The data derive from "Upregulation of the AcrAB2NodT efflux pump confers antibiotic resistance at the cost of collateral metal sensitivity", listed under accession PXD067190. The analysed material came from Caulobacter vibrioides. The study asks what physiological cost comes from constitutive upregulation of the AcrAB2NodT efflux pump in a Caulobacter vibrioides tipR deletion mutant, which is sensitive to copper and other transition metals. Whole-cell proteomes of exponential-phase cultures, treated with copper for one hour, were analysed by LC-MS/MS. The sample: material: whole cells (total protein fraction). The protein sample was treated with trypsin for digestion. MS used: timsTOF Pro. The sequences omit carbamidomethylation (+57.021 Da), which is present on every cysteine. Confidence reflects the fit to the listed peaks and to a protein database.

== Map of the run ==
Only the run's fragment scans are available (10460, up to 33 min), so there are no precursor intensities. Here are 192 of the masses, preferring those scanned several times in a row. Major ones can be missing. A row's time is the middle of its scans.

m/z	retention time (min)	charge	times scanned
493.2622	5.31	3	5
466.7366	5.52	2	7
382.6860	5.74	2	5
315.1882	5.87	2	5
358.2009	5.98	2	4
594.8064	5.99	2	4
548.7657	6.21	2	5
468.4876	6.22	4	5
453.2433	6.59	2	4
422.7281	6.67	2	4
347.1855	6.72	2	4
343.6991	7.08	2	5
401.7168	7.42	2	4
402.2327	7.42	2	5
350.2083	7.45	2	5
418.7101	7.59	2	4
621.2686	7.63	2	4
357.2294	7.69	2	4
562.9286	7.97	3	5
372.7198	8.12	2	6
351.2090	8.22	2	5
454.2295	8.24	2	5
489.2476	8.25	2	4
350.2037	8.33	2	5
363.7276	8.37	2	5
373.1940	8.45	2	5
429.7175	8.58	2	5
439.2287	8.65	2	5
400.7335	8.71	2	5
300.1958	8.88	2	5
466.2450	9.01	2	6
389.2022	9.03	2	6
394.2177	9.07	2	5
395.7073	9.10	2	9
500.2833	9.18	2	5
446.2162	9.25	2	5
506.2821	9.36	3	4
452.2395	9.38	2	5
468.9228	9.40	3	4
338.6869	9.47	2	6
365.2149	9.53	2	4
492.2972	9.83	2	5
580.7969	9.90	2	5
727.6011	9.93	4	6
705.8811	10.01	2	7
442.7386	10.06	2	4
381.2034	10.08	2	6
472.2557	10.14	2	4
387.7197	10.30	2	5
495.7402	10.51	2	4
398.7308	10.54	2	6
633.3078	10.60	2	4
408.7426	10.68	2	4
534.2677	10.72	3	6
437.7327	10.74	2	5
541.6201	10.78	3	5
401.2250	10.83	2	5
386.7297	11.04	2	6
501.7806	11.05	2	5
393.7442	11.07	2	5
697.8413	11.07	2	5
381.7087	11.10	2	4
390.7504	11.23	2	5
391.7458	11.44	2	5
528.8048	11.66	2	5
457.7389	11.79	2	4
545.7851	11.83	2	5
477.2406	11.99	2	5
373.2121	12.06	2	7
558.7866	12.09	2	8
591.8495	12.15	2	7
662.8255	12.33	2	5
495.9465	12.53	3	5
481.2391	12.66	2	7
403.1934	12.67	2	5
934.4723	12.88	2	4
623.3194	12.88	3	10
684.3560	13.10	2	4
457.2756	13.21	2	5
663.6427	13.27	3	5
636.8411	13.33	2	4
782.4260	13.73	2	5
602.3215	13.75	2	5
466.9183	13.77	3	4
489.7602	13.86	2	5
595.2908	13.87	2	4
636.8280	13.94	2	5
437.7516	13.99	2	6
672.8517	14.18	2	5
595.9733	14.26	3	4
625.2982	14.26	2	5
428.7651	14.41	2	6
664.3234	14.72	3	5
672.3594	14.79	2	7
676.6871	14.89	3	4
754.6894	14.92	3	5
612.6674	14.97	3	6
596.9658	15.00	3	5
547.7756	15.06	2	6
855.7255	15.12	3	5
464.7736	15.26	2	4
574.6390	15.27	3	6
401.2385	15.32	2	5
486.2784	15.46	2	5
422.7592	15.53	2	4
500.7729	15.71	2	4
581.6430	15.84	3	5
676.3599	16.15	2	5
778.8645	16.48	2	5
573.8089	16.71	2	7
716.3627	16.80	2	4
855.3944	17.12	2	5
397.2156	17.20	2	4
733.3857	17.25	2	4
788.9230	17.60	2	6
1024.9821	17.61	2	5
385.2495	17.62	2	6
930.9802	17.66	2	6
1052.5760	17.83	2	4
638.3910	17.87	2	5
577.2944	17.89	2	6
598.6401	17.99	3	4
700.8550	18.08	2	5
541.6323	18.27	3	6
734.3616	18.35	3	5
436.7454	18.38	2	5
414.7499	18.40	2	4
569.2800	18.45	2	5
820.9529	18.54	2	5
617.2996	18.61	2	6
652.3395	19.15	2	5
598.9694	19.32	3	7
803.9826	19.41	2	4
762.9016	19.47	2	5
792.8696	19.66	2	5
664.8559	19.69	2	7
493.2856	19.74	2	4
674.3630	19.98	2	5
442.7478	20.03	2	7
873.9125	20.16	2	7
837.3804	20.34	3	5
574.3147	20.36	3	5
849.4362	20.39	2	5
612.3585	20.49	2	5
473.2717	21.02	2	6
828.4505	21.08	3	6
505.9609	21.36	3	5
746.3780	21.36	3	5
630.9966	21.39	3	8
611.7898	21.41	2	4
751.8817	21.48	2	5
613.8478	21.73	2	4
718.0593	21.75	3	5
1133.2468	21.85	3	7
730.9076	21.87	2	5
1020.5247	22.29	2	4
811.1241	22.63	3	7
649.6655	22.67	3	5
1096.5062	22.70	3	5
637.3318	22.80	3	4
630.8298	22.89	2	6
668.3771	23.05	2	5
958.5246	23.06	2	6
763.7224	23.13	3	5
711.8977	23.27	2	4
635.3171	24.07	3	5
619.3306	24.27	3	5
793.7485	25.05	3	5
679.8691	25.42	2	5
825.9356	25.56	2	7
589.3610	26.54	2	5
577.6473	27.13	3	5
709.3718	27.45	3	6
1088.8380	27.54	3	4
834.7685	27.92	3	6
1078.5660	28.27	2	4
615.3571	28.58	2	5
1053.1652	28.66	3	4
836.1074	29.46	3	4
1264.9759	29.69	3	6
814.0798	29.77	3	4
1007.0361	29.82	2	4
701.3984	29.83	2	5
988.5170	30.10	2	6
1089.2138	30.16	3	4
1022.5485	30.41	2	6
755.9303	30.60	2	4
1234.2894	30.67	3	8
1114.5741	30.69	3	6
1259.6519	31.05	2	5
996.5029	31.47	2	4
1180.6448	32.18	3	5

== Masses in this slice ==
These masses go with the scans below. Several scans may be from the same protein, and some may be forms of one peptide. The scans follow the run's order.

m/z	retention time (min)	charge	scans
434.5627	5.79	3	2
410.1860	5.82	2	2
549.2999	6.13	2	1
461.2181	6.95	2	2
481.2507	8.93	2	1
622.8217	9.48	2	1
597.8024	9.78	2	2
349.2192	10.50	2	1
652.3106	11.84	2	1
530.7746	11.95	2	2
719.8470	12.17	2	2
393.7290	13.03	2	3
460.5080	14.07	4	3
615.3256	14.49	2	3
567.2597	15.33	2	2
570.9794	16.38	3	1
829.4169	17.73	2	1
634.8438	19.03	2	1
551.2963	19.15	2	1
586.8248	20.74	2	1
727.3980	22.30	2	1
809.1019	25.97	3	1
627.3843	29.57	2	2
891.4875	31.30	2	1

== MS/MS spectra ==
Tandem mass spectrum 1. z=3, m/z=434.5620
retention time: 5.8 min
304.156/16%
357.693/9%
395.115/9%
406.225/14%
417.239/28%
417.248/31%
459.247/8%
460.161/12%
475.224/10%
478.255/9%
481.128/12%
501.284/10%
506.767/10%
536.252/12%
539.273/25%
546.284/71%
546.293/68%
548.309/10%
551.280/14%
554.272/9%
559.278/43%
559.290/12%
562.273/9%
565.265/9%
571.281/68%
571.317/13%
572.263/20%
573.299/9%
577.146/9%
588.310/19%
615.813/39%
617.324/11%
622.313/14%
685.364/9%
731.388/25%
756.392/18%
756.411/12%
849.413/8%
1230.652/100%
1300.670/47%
Candidate sequences:
* ALDRDGKEIER, probability 99%
Peak identities: y2 = 304.156, y3 = 417.248, y4 = 546.293, y9^2 = 559.278, y10 = 1230.652, b5 = 571.281, b7 = 756.392, y6-17^2 = 357.693

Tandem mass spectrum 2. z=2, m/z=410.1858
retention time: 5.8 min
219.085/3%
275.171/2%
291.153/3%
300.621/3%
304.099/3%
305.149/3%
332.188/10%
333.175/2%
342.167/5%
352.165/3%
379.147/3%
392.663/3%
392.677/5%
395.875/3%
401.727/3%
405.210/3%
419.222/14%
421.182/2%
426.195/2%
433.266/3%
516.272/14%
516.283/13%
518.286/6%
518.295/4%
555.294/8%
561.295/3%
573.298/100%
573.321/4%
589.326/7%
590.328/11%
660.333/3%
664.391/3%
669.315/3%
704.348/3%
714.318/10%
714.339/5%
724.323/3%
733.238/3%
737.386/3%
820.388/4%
Candidate sequences:
* DMGPSGAGK, probability 99%
Peak identities: y3 = 275.171, y4 = 332.188, y5 = 419.222, y6 = 516.283, y7 = 573.298, y8 = 704.348, b3 = 304.099, y7-18 = 555.294

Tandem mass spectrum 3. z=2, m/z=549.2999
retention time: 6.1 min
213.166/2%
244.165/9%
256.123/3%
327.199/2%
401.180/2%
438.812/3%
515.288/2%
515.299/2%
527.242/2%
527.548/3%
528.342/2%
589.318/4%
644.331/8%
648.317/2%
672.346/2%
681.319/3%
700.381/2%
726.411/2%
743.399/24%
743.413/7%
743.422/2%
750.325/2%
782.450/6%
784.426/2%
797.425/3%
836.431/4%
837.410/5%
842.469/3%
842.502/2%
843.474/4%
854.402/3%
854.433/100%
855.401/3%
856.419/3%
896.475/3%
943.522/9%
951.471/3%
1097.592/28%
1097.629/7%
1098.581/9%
Candidate sequences:
* GPTVVERDPK, probability 99%
Peak identities: y2 = 244.165, y4 = 515.299, y5 = 644.331, y6 = 743.399, y7 = 842.469, y8 = 943.522, b8 = 854.433, b9 = 951.471, b8-18 = 836.431, b8-17 = 837.410, precursor = 1097.592

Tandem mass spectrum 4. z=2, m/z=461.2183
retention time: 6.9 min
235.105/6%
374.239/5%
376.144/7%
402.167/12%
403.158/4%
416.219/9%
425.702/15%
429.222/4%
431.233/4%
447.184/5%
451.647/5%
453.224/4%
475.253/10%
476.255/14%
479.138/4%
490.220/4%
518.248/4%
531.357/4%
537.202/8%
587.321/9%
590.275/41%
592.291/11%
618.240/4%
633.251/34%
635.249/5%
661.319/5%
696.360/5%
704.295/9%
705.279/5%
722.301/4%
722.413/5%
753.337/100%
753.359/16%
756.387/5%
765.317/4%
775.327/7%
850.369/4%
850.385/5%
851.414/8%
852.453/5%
Candidate sequences:
* APYDAADAK, probability 99%
Peak identities: y5 = 475.253, y6 = 590.275, y7 = 753.337, y8 = 850.385, y8^2 = 425.702, b4 = 447.184, b7 = 704.295, b8 = 775.327, internal PYDAAD = 633.251

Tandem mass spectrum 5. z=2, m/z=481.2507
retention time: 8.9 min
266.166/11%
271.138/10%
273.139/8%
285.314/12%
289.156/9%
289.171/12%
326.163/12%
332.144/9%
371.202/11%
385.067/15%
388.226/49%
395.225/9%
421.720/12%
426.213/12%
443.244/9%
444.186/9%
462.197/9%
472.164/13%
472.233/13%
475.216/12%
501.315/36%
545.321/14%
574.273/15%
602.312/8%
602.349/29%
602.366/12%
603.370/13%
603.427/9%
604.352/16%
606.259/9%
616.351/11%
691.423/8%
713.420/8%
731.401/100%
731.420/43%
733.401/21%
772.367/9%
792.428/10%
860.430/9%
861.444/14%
Candidate sequences:
* TEETIVGGR, probability 70%
Peak identities: y4 = 388.226, y5 = 501.315, y6 = 602.366, y7 = 731.401, b5 = 574.273, y4-17 = 371.202, y8-18^2 = 421.720, a3 = 332.144

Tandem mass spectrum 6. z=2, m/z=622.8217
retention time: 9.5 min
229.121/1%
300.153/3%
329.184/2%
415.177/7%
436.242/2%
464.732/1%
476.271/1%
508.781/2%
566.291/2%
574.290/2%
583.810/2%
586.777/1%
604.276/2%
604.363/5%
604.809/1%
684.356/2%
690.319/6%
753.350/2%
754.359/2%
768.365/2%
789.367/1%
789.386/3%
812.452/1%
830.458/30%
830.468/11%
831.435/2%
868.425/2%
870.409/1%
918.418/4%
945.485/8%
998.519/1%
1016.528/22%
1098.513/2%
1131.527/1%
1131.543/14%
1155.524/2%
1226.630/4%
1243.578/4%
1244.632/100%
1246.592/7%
Candidate sequences:
* LDADPEKVTEK, probability 99%
Peak identities: y4 = 476.271, y5 = 604.363, y7 = 830.458, y8 = 945.485, y9 = 1016.528, y10 = 1131.543, y10^2 = 566.291, b2 = 229.121, b3 = 300.153, b4 = 415.177, b8 = 868.425, b10 = 1098.513, y7-18 = 812.452, y8-17^2 = 464.732, y9-18 = 998.519, precursor = 1244.632, internal PEKVTE = 684.356

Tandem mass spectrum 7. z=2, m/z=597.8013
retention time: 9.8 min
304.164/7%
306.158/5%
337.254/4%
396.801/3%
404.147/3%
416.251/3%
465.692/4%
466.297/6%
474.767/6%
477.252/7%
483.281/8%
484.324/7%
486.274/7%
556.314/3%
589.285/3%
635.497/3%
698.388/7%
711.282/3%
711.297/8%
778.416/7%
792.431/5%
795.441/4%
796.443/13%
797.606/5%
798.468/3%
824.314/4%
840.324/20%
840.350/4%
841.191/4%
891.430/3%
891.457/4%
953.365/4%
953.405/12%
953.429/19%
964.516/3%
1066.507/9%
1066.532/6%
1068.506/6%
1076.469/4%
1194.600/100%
Candidate sequences:
* KLIEYEDER, probability 99%
Peak identities: y2 = 304.164, y5 = 711.297, y6 = 840.350, y7 = 953.429, y8 = 1066.507, b4 = 484.324, b7 = 891.457, b3-18 = 337.254, b4-18 = 466.297, precursor-17^2 = 589.285

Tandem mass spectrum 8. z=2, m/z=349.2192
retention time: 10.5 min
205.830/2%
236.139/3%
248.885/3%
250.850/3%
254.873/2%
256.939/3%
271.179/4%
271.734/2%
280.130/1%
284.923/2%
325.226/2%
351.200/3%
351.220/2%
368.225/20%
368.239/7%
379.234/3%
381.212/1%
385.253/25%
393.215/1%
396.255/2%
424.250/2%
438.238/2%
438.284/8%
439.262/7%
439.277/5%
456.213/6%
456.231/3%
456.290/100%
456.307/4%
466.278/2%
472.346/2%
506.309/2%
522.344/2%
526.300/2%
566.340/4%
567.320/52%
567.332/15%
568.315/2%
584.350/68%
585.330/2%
Candidate sequences: unknown

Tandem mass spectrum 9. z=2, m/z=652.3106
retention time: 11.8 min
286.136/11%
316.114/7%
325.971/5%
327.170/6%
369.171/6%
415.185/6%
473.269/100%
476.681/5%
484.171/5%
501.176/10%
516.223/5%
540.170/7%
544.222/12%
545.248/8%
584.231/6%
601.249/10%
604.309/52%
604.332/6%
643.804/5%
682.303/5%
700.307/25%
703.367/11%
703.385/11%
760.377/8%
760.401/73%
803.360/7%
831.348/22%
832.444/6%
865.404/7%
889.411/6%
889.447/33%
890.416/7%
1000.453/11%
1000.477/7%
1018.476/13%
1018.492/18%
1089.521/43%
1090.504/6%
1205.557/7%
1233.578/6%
Candidate sequences:
* VDAEEGVMPQTK, probability 99%
Peak identities: y4 = 473.269, y5 = 604.309, y6 = 703.385, y7 = 760.401, y8 = 889.447, y9 = 1018.492, y10 = 1089.521, b3 = 286.136, b4 = 415.185, b5 = 544.222, b6 = 601.249, b7 = 700.307, b8 = 831.348, y9-18 = 1000.477, b7-18 = 682.303, a8 = 803.360, precursor-17^2 = 643.804, internal DAE = 316.114

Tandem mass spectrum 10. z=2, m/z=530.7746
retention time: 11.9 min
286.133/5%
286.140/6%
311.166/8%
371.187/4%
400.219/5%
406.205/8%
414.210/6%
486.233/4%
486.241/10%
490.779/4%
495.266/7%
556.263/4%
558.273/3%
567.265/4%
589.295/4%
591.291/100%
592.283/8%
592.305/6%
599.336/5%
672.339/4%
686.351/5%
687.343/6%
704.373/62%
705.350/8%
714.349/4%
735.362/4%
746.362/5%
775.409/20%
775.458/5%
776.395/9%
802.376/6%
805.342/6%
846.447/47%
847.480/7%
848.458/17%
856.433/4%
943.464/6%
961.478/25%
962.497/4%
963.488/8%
Candidate sequences:
* LDGAIDSLEK, probability 70%
Peak identities: y5 = 591.291, y6 = 704.373, y7 = 775.409, b3 = 286.140, y6-17 = 687.343

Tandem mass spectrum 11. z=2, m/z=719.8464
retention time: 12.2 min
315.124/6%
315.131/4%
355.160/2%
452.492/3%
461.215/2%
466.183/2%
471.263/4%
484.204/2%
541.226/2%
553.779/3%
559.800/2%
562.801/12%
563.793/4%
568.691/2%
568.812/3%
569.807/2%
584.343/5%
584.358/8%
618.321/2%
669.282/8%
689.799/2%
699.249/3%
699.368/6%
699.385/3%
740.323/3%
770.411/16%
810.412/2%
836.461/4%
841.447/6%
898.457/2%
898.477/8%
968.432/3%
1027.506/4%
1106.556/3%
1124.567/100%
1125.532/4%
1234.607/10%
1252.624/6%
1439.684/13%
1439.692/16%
Candidate sequences:
* DAQPEGAADLRPAQ, probability 99%
Peak identities: y4 = 471.263, y5 = 584.358, y6 = 699.385, y7 = 770.411, y8 = 841.447, y9 = 898.477, y10 = 1027.506, y11 = 1124.567, y12 = 1252.624, b3 = 315.131, b5 = 541.226, b7 = 669.282, b8 = 740.323, b10 = 968.432, y11-18 = 1106.556, y11-18^2 = 553.779, y12-18 = 1234.607, internal QPE = 355.160

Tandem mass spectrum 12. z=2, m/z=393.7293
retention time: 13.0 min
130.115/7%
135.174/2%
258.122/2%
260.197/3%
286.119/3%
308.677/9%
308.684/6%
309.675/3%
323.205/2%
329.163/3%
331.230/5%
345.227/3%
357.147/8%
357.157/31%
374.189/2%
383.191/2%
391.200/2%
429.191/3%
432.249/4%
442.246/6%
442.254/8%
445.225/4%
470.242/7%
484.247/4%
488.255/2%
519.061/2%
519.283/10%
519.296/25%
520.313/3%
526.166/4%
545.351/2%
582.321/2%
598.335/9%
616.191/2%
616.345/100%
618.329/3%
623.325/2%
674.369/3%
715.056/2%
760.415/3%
Candidate sequences:
* AVPGMAIK, probability 95%
Peak identities: y2 = 260.197, y3 = 331.230, y5 = 519.296, y6 = 616.345, y6^2 = 308.677, internal PGM = 286.119, internal PGMA = 357.157, internal PGMAI = 470.242

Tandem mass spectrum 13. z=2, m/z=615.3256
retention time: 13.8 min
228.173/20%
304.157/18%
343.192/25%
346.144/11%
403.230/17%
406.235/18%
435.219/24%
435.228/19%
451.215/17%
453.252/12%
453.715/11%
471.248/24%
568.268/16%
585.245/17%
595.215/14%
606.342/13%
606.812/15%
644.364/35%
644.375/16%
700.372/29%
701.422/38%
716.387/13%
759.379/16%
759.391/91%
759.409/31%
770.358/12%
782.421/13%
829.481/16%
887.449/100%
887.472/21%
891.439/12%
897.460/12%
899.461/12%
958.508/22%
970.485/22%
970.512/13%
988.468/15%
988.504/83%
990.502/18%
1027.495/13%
Candidate sequences:
* AGLTQDQLVER, probability 99%
Peak identities: y2 = 304.157, y3 = 403.230, y5 = 644.375, y6 = 759.409, y7 = 887.449, y8 = 988.504, b4 = 343.192, b5 = 471.248, y7-18^2 = 435.228, y8-18 = 970.485, b5-18 = 453.252, b6-18 = 568.268, precursor-17^2 = 606.812

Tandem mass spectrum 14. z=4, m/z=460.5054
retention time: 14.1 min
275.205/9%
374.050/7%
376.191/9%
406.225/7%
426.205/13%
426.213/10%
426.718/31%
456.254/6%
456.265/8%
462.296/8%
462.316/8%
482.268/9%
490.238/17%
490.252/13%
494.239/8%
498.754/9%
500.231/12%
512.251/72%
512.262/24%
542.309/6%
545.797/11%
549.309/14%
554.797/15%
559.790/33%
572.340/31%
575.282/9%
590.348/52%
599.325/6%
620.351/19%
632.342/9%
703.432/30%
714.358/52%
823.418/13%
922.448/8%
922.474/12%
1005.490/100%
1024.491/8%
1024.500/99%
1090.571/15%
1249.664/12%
Candidate sequences:
* TIRPMDHATILESVKK, probability 99%
Peak identities: y2 = 275.205, y5 = 590.348, y6 = 703.432, b5 = 599.325, b6 = 714.358, b7^2 = 426.213, b8 = 922.448, b9^2 = 512.251, b11 = 1249.664, y5-18 = 572.340, b9-18 = 1005.490, b10-18^2 = 559.790, precursor-17^4 = 456.254

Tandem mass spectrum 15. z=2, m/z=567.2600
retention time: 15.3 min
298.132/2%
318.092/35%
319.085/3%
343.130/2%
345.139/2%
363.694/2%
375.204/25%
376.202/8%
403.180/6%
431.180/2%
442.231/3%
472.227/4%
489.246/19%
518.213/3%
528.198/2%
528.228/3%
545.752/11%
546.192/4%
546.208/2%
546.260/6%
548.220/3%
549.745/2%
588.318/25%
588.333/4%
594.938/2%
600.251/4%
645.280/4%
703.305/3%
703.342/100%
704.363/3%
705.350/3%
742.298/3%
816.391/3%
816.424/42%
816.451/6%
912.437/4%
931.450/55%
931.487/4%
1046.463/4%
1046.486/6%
Candidate sequences:
* SDDLDVNPMK, probability 99%
Peak identities: y3 = 375.204, y4 = 489.246, y5 = 588.318, y6 = 703.342, y7 = 816.424, y8 = 931.450, y9 = 1046.486, b3 = 318.092, b4 = 431.180, b5 = 546.208, b6 = 645.280, y4-17 = 472.227, b5-18 = 528.198, b7-17 = 742.298, a4 = 403.180, internal LDVN = 442.231

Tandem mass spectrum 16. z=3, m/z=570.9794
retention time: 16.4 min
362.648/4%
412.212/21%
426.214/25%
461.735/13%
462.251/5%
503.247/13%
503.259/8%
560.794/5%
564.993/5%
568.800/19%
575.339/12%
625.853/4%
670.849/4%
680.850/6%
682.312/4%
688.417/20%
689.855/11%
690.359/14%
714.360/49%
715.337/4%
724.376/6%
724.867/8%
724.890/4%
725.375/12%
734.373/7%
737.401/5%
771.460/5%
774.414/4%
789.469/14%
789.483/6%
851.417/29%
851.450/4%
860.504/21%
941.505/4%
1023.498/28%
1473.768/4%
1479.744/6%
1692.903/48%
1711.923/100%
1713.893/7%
Candidate sequences:
* TIRPMDHATILESVK, probability 99%
Peak identities: y4 = 462.251, y5 = 575.339, y6 = 688.417, y7 = 789.469, y8 = 860.504, y12^2 = 670.849, b6 = 714.360, b7 = 851.417, b7^2 = 426.214, b8^2 = 461.735, b9 = 1023.498, b10^2 = 568.800, b12^2 = 689.855, y7-18 = 771.460, y13-17 = 1479.744, b9-18^2 = 503.247, b12-18^2 = 680.850, b13-18^2 = 724.376, b13-17^2 = 724.867, b12^2 iso1 = 690.359, b13-17^2 iso1 = 725.375

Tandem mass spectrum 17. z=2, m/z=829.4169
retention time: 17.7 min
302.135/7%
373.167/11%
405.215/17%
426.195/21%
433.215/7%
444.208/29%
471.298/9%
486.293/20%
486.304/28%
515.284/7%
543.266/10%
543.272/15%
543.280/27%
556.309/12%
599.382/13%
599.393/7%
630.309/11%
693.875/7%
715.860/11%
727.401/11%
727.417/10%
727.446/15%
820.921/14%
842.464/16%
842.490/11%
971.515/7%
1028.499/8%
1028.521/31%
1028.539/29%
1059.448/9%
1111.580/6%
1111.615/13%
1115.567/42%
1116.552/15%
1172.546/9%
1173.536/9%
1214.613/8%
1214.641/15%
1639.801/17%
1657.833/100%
Candidate sequences:
* AAETAVSGEDGALPLTR, probability 99%
Peak identities: y4 = 486.304, y5 = 599.382, y7 = 727.446, y8 = 842.464, y9 = 971.515, y10 = 1028.539, y11 = 1115.567, y12 = 1214.641, y14^2 = 693.875, b4 = 373.167, b5 = 444.208, b6 = 543.280, b7 = 630.309, b12 = 1059.448, b13 = 1172.546, b5-18 = 426.195, a6 = 515.284, precursor-17^2 = 820.921, precursor = 1657.833, internal AET = 302.135

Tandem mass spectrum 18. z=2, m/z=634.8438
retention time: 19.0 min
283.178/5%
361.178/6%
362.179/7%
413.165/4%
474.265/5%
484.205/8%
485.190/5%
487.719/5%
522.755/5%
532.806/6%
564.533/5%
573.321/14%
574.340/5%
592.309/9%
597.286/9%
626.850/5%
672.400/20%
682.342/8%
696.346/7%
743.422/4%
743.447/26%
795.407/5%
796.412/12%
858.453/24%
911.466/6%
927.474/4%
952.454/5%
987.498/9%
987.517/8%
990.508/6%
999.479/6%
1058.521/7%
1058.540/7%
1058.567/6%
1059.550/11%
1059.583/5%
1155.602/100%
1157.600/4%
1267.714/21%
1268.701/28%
Candidate sequences:
* LPAEDAVVLDAR, probability 99%
Peak identities: y3 = 361.178, y4 = 474.265, y6 = 672.400, y7 = 743.447, y8 = 858.453, y9 = 987.517, y10 = 1058.540, y11 = 1155.602, b6 = 597.286, b7 = 696.346, internal PAED = 413.165, internal PAEDA = 484.205

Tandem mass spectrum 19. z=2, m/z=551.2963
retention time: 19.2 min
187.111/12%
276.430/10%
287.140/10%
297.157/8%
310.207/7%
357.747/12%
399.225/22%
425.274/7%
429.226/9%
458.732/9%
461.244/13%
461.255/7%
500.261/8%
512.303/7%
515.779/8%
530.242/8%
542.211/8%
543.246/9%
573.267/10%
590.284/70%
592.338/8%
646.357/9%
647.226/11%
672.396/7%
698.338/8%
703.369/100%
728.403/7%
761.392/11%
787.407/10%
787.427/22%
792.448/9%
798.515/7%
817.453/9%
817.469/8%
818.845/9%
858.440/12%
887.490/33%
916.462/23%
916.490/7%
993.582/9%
Candidate sequences:
* DVALLEATGGR, probability 90%
Peak identities: y5 = 461.244, y6 = 590.284, y7 = 703.369, y9 = 887.490, b4 = 399.225, b5 = 512.303

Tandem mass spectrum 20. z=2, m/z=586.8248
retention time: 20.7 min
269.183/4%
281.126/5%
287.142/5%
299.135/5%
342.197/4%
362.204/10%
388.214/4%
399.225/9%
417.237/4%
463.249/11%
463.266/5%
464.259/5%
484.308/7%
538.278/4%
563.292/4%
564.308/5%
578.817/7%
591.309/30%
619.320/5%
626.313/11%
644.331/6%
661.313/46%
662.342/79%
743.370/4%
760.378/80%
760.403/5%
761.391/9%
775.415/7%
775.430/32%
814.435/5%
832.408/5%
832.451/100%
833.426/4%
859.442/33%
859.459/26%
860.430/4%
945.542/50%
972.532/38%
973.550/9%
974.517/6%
Candidate sequences:
* TVIVVDELER, probability 90%
Peak identities: y5 = 661.313, y6 = 760.378, y7 = 859.459, y8 = 972.532, y6-17 = 743.370
Another precursor seems to contribute: DLLGIAQTGTGK, 2+, precursor 587.33. Ions: y4 = 362.204, b4 = 399.225, y5 = 463.249, y6 = 591.309, y7 = 662.342, y8 = 775.430, y9 = 832.451, y10 = 945.542

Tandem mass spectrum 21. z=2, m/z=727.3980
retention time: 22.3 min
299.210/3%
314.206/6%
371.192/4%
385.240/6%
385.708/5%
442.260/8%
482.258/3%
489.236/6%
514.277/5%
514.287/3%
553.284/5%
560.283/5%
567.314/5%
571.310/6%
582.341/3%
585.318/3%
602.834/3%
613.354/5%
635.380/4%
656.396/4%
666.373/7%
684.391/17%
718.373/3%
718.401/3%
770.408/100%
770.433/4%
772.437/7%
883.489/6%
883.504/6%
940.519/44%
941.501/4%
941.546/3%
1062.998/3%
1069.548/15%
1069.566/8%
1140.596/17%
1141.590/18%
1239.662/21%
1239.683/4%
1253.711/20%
Candidate sequences:
* TLVAEGLPLAQADR, probability 99%
Peak identities: y4 = 489.236, y5 = 560.283, y7 = 770.408, y7^2 = 385.708, y8 = 883.504, y8^2 = 442.260, y9 = 940.519, y10 = 1069.566, y11 = 1140.596, y12 = 1239.662, b3 = 314.206, b4 = 385.240, b5 = 514.287, b6 = 571.310, b7 = 684.391, b7-18 = 666.373, a7 = 656.396, precursor-18^2 = 718.401, internal AEGL = 371.192, y11 iso1 = 1141.590

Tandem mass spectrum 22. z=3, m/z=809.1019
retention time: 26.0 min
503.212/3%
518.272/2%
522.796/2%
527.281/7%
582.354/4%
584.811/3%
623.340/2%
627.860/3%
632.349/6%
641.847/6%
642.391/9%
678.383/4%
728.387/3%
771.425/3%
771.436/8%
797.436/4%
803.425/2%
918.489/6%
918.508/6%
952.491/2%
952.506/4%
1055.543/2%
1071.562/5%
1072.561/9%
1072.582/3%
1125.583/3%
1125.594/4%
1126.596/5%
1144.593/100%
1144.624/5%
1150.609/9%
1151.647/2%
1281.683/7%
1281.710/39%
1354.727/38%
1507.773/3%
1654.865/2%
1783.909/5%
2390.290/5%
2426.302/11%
Candidate sequences:
* KTPAALTAESTPLPEFEPLTGVR, probability 90%
Peak identities: y6 = 642.391, y7 = 771.436, y8 = 918.508, y10 = 1144.593, y12 = 1354.727, y13^2 = 728.387, b6 = 582.354, b11 = 1071.562, b12^2 = 584.811, b13 = 1281.710, b15 = 1507.773, b16 = 1654.865, b17 = 1783.909, y10-18 = 1126.596, b10-18 = 952.506, b11-18^2 = 527.281, b12-18 = 1150.609, b13-18^2 = 632.349, precursor-17^3 = 803.425, internal PEFE = 503.212

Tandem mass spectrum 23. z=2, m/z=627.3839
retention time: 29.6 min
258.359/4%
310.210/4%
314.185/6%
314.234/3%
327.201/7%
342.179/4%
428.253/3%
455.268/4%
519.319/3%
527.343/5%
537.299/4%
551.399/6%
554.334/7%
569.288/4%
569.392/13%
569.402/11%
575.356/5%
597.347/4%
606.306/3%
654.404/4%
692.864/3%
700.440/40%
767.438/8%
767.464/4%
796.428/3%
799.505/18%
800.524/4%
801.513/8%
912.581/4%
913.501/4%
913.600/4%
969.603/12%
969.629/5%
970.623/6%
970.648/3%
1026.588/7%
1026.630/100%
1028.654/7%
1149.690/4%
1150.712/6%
Candidate sequences:
* NIGGLVMPVILK, probability 99%
Peak identities: y5 = 569.402, y6 = 700.440, y7 = 799.505, y8 = 912.581, y9 = 969.629, y10 = 1026.630, b4 = 342.179, b5 = 455.268, b6 = 554.334, b6-17 = 537.299, internal PVI = 310.210, internal GGLV = 327.201

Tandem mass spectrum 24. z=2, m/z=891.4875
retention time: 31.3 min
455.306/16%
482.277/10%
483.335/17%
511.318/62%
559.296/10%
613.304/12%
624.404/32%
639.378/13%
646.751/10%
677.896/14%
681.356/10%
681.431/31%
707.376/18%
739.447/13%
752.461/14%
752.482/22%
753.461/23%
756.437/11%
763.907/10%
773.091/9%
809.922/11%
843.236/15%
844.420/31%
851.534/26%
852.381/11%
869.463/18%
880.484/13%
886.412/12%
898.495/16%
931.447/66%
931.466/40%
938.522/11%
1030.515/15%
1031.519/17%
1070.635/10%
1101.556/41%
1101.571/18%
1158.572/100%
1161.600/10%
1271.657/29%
Candidate sequences:
* AALLAALGAVSDAVNQAAR, probability 90%
Peak identities: y5 = 559.296, y8 = 844.420, y9 = 931.466, y10 = 1030.515, y11 = 1101.571, y12 = 1158.572, y13 = 1271.657, y15^2 = 707.376, y16^2 = 763.907, b6 = 511.318, b7 = 624.404, b8 = 681.431, b9 = 752.461, b10 = 851.534, y10 iso1 = 1031.519

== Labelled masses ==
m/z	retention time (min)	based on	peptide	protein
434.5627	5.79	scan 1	ALDRDGKEIER	bipA
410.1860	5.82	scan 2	DMGPSGAGK	bipA
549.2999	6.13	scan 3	GPTVVERDPK	Aminopeptidase, putative (Q9A950)
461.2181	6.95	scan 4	APYDAADAK	Pyruvate dehydrogenase E1 component subunit beta (A0A258D239)
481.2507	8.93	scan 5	TEETIVGGR (uncertain)	Pyruvate ferredoxin/flavodoxin oxidoreductase family protein (Q9A3M6), if the peptide is right
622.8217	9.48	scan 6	LDADPEKVTEK	acpP
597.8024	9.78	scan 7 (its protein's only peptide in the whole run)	KLIEYEDER	flbT (rests on one peptide)
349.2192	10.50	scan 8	unknown	-
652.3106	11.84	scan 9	VDAEEGVMPQTK	bipA
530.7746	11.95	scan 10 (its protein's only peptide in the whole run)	LDGAIDSLEK (uncertain)	AcrB/AcrD/AcrF family protein (Q9A7D5), if the peptide is right (rests on one peptide)
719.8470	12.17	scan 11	DAQPEGAADLRPAQ	ExbD/TolR family protein (Q9A3H2)
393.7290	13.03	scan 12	AVPGMAIK	bipA
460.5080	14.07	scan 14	TIRPMDHATILESVKK	Pyruvate dehydrogenase E1 component subunit beta (A0A258D239)
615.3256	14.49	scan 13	AGLTQDQLVER	glyS
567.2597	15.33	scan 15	SDDLDVNPMK	bipA
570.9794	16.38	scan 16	TIRPMDHATILESVK	Pyruvate dehydrogenase E1 component subunit beta (A0A258D239)
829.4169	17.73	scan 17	AAETAVSGEDGALPLTR	Pyruvate ferredoxin/flavodoxin oxidoreductase family protein (Q9A3M6)
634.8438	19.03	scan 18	LPAEDAVVLDAR	cobQ
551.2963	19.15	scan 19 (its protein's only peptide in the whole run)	DVALLEATGGR	Aspartate transcarbamoylase, pyrC' subunit (Q9A5K3) (rests on one peptide)
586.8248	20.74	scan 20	TVIVVDELER	Pyruvate ferredoxin/flavodoxin oxidoreductase family protein (Q9A3M6)
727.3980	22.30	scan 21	TLVAEGLPLAQADR	glyS
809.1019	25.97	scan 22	KTPAALTAESTPLPEFEPLTGVR	Pyruvate ferredoxin/flavodoxin oxidoreductase family protein (Q9A3M6)
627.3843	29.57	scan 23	NIGGLVMPVILK	Aminopeptidase, putative (Q9A950)
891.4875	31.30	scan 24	AALLAALGAVSDAVNQAAR	cobQ

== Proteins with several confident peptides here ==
- Scans 1, 2, 9, 12 and 15: 5 peptides of Large ribosomal subunit assembly factor BipA (bipA, Q9AA65). These scans cover residues 101-112, 235-253, 435-443 and 536-545 of its 610 residues.
- Scans 3 and 23: 2 peptides of Aminopeptidase, putative (CC_1144, Q9A950). These scans cover residues 634-643 and 692-703 of its 807 residues.
- Scans 4, 14 and 16: 3 peptides of Pyruvate dehydrogenase E1 component subunit beta (B7Z12_14260, A0A258D239). These scans cover residues 272-280 and 363-378 of its 451 residues.
- Scans 13 and 21: 2 peptides of Glycine--tRNA ligase beta subunit (glyS, A0A290MJ80). These scans cover residues 53-66 and 89-99 of its 732 residues.
- Scans 17, 20 and 22: 3 peptides of Pyruvate ferredoxin/flavodoxin oxidoreductase family protein (CC_3176, Q9A3M6). These scans cover residues 549-558, 686-708 and 957-973 of its 1134 residues. Scan 5 may belong here too.
- Scans 18 and 24: 2 peptides of Cobyric acid synthase (cobQ, Q9A7H2). These scans cover residues 232-243 and 437-455 of its 484 residues.